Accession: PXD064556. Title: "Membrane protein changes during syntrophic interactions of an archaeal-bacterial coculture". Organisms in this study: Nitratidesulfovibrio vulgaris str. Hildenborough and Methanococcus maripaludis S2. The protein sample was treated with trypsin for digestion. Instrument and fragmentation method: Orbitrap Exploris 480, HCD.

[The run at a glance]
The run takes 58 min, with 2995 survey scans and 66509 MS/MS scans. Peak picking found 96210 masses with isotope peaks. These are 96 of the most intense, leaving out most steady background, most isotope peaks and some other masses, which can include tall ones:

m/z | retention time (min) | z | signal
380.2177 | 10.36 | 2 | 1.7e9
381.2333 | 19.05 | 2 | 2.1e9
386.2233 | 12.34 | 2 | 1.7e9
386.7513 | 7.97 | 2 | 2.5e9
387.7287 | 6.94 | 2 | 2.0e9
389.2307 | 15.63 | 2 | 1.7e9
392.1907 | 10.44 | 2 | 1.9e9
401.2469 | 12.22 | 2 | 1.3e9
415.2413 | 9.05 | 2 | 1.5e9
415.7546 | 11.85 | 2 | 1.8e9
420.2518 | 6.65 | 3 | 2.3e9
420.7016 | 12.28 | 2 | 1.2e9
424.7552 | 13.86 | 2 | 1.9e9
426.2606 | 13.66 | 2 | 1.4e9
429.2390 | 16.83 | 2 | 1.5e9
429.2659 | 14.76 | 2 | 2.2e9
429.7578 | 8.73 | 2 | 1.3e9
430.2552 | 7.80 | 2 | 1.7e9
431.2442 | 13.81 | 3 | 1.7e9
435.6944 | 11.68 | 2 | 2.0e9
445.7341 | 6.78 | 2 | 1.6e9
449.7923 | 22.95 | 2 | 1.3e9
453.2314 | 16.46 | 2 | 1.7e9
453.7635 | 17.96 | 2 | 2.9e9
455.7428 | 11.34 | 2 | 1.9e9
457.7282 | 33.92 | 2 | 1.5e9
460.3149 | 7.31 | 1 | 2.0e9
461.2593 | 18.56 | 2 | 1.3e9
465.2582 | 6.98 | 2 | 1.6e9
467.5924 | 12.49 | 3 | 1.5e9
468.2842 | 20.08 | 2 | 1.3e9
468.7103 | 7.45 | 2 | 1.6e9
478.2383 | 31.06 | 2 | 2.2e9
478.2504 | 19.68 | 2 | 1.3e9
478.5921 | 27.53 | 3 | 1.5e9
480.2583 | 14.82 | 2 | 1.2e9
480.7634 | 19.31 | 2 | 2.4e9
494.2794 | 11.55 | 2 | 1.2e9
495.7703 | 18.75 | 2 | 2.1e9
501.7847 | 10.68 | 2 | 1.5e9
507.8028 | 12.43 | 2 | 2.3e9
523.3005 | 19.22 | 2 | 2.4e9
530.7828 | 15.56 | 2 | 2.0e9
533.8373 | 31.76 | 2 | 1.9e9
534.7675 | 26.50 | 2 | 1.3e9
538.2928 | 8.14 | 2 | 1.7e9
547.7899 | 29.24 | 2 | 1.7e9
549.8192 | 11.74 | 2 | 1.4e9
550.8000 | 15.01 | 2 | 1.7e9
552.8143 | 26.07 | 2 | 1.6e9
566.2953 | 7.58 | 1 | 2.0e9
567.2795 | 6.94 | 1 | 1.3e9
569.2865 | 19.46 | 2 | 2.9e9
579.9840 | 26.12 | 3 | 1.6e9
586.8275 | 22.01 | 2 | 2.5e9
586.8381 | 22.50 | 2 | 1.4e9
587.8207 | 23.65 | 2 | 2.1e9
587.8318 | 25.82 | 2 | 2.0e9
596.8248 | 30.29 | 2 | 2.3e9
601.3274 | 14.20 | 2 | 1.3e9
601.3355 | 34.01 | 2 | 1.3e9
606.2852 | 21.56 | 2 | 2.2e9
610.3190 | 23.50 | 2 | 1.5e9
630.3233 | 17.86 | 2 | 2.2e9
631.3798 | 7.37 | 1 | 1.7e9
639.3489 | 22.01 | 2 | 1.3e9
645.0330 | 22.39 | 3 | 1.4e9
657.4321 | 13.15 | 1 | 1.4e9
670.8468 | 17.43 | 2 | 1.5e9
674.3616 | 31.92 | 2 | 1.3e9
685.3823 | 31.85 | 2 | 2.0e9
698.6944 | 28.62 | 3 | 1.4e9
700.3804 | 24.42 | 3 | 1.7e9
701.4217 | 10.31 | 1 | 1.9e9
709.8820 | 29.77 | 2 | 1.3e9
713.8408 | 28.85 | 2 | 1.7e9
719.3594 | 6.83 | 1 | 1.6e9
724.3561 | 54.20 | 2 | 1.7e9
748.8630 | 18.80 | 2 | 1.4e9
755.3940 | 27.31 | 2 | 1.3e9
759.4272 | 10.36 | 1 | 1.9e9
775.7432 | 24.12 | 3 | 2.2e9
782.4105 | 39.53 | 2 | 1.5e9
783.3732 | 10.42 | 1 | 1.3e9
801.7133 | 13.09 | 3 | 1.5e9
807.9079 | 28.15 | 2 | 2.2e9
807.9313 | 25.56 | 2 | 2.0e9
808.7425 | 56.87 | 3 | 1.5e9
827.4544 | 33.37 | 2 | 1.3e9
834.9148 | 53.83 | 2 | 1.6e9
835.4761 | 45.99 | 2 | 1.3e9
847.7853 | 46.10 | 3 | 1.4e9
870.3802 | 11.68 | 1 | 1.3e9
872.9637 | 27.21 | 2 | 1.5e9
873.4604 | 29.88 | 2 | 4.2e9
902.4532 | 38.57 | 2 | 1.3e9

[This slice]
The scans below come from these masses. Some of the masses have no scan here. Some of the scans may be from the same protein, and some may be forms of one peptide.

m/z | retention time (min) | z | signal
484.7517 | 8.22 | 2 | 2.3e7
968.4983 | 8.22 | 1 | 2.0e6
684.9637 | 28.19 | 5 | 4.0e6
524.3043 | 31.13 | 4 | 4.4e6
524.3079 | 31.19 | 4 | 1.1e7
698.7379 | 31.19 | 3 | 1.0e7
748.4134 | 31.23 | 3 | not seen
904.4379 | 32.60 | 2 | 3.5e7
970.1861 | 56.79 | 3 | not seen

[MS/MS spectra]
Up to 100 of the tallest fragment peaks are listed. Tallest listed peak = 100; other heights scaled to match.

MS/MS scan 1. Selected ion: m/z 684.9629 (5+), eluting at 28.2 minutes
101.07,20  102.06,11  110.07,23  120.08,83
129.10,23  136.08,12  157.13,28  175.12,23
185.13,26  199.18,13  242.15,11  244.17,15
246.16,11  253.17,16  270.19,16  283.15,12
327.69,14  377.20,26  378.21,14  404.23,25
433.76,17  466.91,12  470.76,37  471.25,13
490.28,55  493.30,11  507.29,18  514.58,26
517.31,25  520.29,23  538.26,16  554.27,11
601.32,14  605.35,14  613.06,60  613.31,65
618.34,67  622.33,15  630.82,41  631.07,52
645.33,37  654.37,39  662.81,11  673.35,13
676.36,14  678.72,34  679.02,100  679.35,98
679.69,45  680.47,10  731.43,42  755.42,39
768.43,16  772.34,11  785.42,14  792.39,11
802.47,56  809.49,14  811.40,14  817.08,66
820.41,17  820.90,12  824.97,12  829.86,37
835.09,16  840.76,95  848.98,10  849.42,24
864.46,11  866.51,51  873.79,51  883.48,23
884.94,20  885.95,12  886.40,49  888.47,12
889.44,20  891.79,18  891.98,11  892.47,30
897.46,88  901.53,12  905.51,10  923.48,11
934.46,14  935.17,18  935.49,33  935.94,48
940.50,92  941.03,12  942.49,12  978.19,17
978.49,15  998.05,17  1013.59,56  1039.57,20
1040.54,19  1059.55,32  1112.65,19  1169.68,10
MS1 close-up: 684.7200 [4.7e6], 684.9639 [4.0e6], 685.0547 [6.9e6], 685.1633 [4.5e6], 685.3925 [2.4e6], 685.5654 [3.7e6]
Assigned peaks: [(101.07, "a(1)"), (102.06, "imm E"), (110.07, "imm H"), (175.12, "y(1)"), (242.15, "internal-AVA"), (246.16, "y(2)"), (377.20, "y(3)"), (490.28, "y(4)"), (514.58, "b(13)+++"), (538.26, "b(14)+++"), (554.27, "b(5)"), (601.32, "y(5)-NH3"), (618.34, "y(5)"), (645.33, "b(11)++"), (731.43, "y(6)"), (802.47, "y(7)"), (817.08, "b(21)+++"), (840.76, "b(22)+++"), (873.79, "b(23)+++"), (897.46, "b(24)+++"), (901.53, "y(8)"), (998.05, "y(18)++")]
Assignment: QGRPDEAREHLHDALLRNPQDAVALQLMAR
How sure: 90%
Alternatives: -

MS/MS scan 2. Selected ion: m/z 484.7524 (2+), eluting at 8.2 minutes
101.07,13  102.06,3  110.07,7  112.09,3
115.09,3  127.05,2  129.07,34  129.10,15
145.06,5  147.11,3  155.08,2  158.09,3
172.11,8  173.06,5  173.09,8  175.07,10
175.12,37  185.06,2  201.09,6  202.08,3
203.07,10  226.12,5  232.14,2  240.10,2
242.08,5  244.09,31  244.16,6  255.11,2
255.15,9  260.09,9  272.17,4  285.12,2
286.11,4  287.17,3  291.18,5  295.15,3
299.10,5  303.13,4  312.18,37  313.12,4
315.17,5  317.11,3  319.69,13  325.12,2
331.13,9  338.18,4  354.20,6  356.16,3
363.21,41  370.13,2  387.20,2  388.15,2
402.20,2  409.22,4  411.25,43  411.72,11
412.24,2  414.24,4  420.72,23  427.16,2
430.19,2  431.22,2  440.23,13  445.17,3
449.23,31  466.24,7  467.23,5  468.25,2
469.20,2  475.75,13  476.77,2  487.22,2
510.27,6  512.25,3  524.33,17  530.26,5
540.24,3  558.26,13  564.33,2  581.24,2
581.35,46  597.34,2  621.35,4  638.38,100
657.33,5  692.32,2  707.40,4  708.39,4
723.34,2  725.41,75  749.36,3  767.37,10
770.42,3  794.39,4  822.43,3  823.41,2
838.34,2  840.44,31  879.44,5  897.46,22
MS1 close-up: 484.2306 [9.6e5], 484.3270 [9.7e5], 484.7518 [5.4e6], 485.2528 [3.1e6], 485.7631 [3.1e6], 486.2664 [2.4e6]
Assigned peaks: [(101.07, "a(2)"), (110.07, "imm H"), (112.09, "imm R-NH3"), (127.05, "internal-SG-H2O"), (129.07, "b(2)"), (145.06, "internal-SG"), (158.09, "y(1)-NH3"), (173.06, "internal-GD"), (175.07, "internal-DS-CO"), (175.12, "y(1)"), (185.06, "internal-DS-H2O"), (202.08, "internal-SGG"), (203.07, "internal-DS"), (242.08, "internal-GDS-H2O"), (244.09, "b(3)"), (260.09, "internal-GDS"), (291.18, "y(5)++"), (295.15, "y(2)-NH3"), (303.13, "a(4)"), (312.18, "y(2)"), (313.12, "b(4)-H2O"), (315.17, "internal-SGGL"), (317.11, "internal-GDSG"), (319.69, "y(6)++"), (331.13, "b(4)"), (354.20, "y(7)-H2O++"), (363.21, "y(7)++"), (370.13, "b(5)-H2O"), (388.15, "b(5)"), (411.25, "y(3)"), (411.72, "y(8)-H2O++"), (420.72, "y(8)++"), (427.16, "b(6)-H2O"), (440.23, "y(9)-H2O++"), (445.17, "b(6)"), (449.23, "y(9)++"), (475.75, "parent-H2O++"), (524.33, "y(4)"), (530.26, "a(7)"), (540.24, "b(7)-H2O"), (558.26, "b(7)"), (564.33, "y(5)-NH3"), (581.35, "y(5)"), (621.35, "y(6)-NH3"), (638.38, "y(6)"), (707.40, "y(7)-H2O"), (725.41, "y(7)"), (794.39, "b(9)"), (822.43, "y(8)-H2O"), (823.41, "y(8)-NH3"), (840.44, "y(8)"), (879.44, "y(9)-H2O"), (897.46, "y(9)")]
Assignment: AGDSGGLVHR
How sure: 99%
Alternatives: -

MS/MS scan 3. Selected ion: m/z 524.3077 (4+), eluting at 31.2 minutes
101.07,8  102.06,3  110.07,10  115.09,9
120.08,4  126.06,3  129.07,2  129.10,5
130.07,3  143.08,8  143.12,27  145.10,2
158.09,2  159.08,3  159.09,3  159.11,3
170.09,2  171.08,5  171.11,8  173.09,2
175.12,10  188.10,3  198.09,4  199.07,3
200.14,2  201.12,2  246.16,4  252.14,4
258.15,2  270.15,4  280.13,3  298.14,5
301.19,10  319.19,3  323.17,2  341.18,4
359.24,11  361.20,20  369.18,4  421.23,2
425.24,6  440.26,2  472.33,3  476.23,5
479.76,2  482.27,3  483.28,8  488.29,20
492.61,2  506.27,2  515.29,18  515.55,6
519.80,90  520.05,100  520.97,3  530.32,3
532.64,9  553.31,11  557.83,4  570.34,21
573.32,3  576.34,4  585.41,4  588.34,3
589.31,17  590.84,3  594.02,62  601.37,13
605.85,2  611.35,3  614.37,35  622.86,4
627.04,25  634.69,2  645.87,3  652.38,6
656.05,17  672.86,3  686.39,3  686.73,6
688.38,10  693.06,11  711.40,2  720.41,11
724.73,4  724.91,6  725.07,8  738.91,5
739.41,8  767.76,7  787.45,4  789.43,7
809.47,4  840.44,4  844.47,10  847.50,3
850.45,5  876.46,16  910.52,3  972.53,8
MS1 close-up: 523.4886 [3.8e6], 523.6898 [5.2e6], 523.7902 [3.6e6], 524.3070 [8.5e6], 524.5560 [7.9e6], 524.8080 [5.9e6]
Assigned peaks: [(101.07, "a(1)"), (102.06, "imm E"), (143.12, "internal-VA-CO"), (158.09, "y(1)-NH3"), (159.09, "imm W"), (171.11, "internal-VA"), (175.12, "y(1)"), (188.10, "a(2)"), (198.09, "b(2)-H2O"), (199.07, "b(2)-NH3"), (246.16, "y(2)"), (258.15, "internal-SVA"), (298.14, "b(3)-NH3"), (301.19, "y(5)++"), (319.19, "b(6)-H2O++"), (359.24, "y(3)"), (369.18, "b(4)-NH3"), (425.24, "b(8)-H2O++"), (482.27, "b(9)-NH3++"), (488.29, "y(4)"), (519.80, "parent-H2O++++"), (520.05, "parent-NH3++++"), (532.64, "y(13)+++"), (557.83, "y(9)++"), (570.34, "y(14)+++"), (594.02, "y(15)+++"), (601.37, "y(5)"), (605.85, "y(10)-NH3++"), (614.37, "y(10)++"), (627.04, "y(16)+++"), (645.87, "b(12)-NH3++"), (656.05, "y(17)+++"), (711.40, "y(12)-H2O++"), (720.41, "y(12)++"), (738.91, "b(13)-NH3++"), (739.41, "b(13)-NH3++ isotope"), (787.45, "y(6)"), (844.47, "y(7)"), (850.45, "b(8)-NH3"), (972.53, "y(8)")]
Assignment: QSVALRPDLK[Methyl]QGWLELAR
How sure: 90%
Alternatives: -

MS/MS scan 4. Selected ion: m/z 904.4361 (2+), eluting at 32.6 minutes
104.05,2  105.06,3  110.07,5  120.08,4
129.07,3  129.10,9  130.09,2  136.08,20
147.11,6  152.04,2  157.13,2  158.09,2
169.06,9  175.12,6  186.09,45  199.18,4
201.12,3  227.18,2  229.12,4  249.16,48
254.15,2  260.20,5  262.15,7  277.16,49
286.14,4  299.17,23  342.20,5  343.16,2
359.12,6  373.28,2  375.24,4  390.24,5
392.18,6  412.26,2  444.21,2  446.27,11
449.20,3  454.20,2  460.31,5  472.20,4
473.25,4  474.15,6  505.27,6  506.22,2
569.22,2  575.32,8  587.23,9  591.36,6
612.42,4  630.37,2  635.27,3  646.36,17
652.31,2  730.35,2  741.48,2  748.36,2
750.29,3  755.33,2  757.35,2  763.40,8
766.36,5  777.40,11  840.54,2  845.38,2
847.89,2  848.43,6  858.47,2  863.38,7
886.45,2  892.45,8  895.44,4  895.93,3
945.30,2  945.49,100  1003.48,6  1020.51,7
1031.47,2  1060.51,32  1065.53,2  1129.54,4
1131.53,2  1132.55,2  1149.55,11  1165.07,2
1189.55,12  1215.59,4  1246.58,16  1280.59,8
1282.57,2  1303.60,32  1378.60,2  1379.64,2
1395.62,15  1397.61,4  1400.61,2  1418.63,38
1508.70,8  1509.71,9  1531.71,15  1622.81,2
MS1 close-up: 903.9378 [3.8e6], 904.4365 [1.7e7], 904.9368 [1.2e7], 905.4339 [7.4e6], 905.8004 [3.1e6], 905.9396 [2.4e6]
Assigned peaks: [(104.05, "imm M"), (136.08, "imm Y"), (158.09, "y(1)-NH3"), (175.12, "y(1)"), (201.12, "internal-LS"), (229.12, "internal-LD"), (249.16, "a(2)"), (262.15, "y(2)"), (277.16, "b(2)"), (286.14, "internal-LDG"), (343.16, "internal-LDGG"), (359.12, "internal-DGGE"), (375.24, "y(3)"), (390.24, "b(3)"), (392.18, "internal-YLD"), (446.27, "y(4)"), (449.20, "internal-YLDG"), (473.25, "y(9)++"), (505.27, "b(4)"), (575.32, "y(5)"), (646.36, "y(6)"), (652.31, "y(13)++"), (730.35, "b(7)-H2O"), (748.36, "b(7)"), (757.35, "y(15)-H2O++"), (766.36, "y(15)++"), (777.40, "y(7)"), (845.38, "b(8)-H2O"), (847.89, "y(16)++"), (848.43, "y(8)"), (863.38, "b(8)"), (895.44, "parent-H2O++"), (895.93, "parent-NH3++"), (945.49, "y(9)"), (1003.48, "a(10)"), (1031.47, "b(10)"), (1060.51, "y(10)"), (1189.55, "y(11)"), (1246.58, "y(12)"), (1303.60, "y(13)"), (1400.61, "y(14)-H2O"), (1418.63, "y(14)"), (1531.71, "y(15)")]
Assignment: LYLDGGEDPAMAEALSR
How sure: 99%
Alternatives: -

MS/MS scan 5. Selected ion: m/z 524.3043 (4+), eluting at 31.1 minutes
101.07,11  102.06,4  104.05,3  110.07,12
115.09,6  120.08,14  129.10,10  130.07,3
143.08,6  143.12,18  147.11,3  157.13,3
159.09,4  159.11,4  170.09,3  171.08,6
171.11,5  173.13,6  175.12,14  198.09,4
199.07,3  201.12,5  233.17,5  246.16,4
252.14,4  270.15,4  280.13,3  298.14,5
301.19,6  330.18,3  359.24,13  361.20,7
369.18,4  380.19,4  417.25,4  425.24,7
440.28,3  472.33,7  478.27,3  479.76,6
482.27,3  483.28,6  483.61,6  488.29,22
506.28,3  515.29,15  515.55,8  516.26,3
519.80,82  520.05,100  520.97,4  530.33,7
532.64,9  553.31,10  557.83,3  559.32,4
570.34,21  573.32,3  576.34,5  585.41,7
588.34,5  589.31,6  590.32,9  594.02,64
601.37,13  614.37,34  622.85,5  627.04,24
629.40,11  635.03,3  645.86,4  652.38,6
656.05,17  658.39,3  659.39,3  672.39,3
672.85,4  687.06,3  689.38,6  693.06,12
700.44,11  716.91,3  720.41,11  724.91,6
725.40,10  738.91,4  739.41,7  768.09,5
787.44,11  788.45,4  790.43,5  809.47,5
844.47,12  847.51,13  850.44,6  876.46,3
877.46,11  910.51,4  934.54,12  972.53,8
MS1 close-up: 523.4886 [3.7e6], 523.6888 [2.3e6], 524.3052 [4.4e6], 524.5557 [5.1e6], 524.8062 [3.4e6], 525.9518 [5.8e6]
The same precursor as scan 3 and at about the same time. Recurring here: that scan's y(9)++, y(10)++, y(12)++, y(13)+++, y(14)+++, y(15)+++, y(16)+++ and y(17)+++.
Assigned peaks: [(101.07, "a(1)"), (102.06, "imm E"), (143.12, "internal-VA-CO"), (159.09, "imm W"), (171.11, "internal-VA"), (175.12, "y(1)"), (198.09, "b(2)-H2O"), (199.07, "b(2)-NH3"), (246.16, "y(2)"), (298.14, "b(3)-NH3"), (301.19, "y(5)++"), (359.24, "y(3)"), (369.18, "b(4)-NH3"), (425.24, "b(8)-H2O++"), (482.27, "b(9)-NH3++"), (488.29, "y(4)"), (519.80, "parent-H2O++++"), (520.05, "parent-NH3++++"), (532.64, "y(13)+++"), (557.83, "y(9)++"), (570.34, "y(14)+++"), (594.02, "y(15)+++"), (601.37, "y(5)"), (614.37, "y(10)++"), (627.04, "y(16)+++"), (645.86, "b(12)-NH3++"), (656.05, "y(17)+++"), (720.41, "y(12)++"), (738.91, "b(13)-NH3++"), (739.41, "b(13)-NH3++ isotope"), (844.47, "y(7)"), (850.44, "b(8)-NH3"), (972.53, "y(8)")]
Assignment: QSVALRPDLK[Methyl]QGWLELAR
How sure: 90%
Alternatives: -

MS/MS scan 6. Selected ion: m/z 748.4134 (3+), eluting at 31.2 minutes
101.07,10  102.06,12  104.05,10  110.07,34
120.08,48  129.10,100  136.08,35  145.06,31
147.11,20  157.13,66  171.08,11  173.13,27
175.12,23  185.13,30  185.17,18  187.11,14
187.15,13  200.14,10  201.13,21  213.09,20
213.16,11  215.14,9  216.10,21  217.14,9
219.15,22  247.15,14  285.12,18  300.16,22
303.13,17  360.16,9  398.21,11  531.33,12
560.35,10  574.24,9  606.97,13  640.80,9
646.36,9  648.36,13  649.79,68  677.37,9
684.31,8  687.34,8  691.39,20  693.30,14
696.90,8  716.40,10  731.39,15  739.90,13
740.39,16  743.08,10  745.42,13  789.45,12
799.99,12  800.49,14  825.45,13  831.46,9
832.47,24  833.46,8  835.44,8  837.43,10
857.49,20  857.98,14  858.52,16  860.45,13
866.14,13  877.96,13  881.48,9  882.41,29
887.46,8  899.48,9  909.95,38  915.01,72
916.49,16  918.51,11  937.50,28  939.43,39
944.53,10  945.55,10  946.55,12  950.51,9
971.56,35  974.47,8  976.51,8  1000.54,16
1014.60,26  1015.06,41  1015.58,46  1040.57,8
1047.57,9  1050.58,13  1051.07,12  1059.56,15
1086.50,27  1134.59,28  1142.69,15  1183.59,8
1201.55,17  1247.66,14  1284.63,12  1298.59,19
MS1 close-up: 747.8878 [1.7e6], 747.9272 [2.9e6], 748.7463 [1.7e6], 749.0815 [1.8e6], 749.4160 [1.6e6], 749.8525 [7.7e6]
Assigned peaks: none
Assignment: none found
Several fragments fit a peptide of similar m/z: ALDVTSNTLKDNTKFVISENIMDVAKK (4+, m/z 749.41): y(1) 147.11, b(2) 185.13, b(3) 300.16, y(6) 691.39, y(8) 918.51, y(10) 1134.59, y(11) 1247.66

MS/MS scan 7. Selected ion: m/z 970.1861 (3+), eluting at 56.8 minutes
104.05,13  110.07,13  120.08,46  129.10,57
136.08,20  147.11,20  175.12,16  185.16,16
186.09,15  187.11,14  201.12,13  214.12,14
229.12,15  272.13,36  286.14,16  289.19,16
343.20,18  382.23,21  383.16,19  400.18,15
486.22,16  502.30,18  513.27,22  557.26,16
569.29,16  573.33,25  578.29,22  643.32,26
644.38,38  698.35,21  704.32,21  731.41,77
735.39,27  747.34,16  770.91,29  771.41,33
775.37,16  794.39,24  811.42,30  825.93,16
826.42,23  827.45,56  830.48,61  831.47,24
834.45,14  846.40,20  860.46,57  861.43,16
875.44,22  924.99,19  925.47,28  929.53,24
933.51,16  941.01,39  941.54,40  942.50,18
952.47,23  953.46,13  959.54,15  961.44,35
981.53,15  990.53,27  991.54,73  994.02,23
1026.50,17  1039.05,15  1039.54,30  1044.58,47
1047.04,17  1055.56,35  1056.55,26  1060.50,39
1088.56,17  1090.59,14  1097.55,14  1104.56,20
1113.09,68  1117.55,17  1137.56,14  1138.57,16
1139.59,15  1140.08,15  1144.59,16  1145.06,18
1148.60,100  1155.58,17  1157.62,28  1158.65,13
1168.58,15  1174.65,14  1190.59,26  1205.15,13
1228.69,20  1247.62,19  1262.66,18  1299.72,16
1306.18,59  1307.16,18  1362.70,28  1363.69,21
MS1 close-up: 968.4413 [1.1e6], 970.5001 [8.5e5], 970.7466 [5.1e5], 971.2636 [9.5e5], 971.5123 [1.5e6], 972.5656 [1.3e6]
Assigned peaks: none
Assignment: no reliable match

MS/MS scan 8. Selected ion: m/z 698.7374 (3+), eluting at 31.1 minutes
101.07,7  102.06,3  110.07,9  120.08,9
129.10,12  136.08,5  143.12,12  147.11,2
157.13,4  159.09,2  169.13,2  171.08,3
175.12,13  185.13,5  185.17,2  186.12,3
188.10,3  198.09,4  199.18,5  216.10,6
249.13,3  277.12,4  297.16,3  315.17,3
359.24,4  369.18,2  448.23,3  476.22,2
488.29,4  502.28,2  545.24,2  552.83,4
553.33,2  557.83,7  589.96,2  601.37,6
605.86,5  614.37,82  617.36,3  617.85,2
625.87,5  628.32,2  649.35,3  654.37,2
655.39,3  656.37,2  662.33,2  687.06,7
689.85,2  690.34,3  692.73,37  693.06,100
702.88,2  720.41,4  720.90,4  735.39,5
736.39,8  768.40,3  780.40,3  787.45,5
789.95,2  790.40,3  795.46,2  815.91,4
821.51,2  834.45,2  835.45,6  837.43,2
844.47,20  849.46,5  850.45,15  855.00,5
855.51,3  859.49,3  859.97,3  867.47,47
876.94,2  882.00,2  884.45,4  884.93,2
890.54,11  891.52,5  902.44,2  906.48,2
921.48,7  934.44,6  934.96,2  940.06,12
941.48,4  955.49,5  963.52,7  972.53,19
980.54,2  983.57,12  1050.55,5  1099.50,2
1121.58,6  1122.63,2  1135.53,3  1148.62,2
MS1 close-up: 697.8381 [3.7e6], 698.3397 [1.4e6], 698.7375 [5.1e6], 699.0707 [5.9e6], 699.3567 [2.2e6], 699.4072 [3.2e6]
The same neutral mass as scan 5, in a different charge state and at about the same time. Shared peaks include scan 5's y(3), y(4), y(5), y(7), y(8), y(9)++, y(10)++ and y(12)++.
Assigned peaks: [(101.07, "a(1)"), (102.06, "imm E"), (157.13, "internal-AL-CO"), (159.09, "imm W"), (175.12, "y(1)"), (185.13, "internal-AL"), (188.10, "a(2)"), (198.09, "b(2)-H2O"), (216.10, "b(2)"), (297.16, "b(3)-H2O"), (315.17, "b(3)"), (359.24, "y(3)"), (369.18, "b(4)-NH3"), (488.29, "y(4)"), (552.83, "b(10)-H2O++"), (553.33, "b(10)-NH3++"), (557.83, "y(9)++"), (601.37, "y(5)"), (605.86, "y(10)-NH3++"), (614.37, "y(10)++"), (617.36, "b(11)-NH3++"), (625.87, "b(11)++"), (654.37, "b(12)++"), (655.39, "b(6)"), (692.73, "parent-H2O+++"), (693.06, "parent-NH3+++"), (720.41, "y(12)++"), (787.45, "y(6)"), (789.95, "y(13)-NH3++"), (844.47, "y(7)"), (849.46, "b(8)-H2O"), (850.45, "b(8)-NH3"), (855.00, "y(14)++"), (859.97, "b(15)-NH3++"), (867.47, "b(8)"), (882.00, "y(15)-NH3++"), (940.06, "y(16)++"), (955.49, "y(8)-NH3"), (963.52, "b(9)-NH3"), (972.53, "y(8)"), (983.57, "y(17)++")]
Assignment: QSVALRPDLK[Methyl]QGWLELAR
How sure: 90%
Alternatives: -

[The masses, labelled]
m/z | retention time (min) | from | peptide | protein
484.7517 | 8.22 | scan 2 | AGDSGGLVHR | TPR/GGDEF domain protein (Q727U1)
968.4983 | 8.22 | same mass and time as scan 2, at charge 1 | AGDSGGLVHR | TPR/GGDEF domain protein (Q727U1)
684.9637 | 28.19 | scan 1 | QGRPDEAREHLHDALLRNPQDAVALQLMAR | TPR/GGDEF domain protein (Q727U1)
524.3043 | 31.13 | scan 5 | QSVALRPDLK[Methyl]QGWLELAR | TPR/GGDEF domain protein (Q727U1)
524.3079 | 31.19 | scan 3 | QSVALRPDLK[Methyl]QGWLELAR | TPR/GGDEF domain protein (Q727U1)
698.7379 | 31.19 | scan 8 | QSVALRPDLK[Methyl]QGWLELAR | TPR/GGDEF domain protein (Q727U1)
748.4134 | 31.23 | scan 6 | unknown | -
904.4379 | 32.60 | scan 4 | LYLDGGEDPAMAEALSR | TPR/GGDEF domain protein (Q727U1)
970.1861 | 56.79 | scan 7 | unknown | -

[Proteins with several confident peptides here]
- Scans 1, 2, 3, 4, 5 and 8: 4 peptides of TPR/GGDEF domain protein (DVU_2763, Q727U1, Nitratidesulfovibrio vulgaris). These scans cover residues 788-797 and 806-870 of its 891 residues.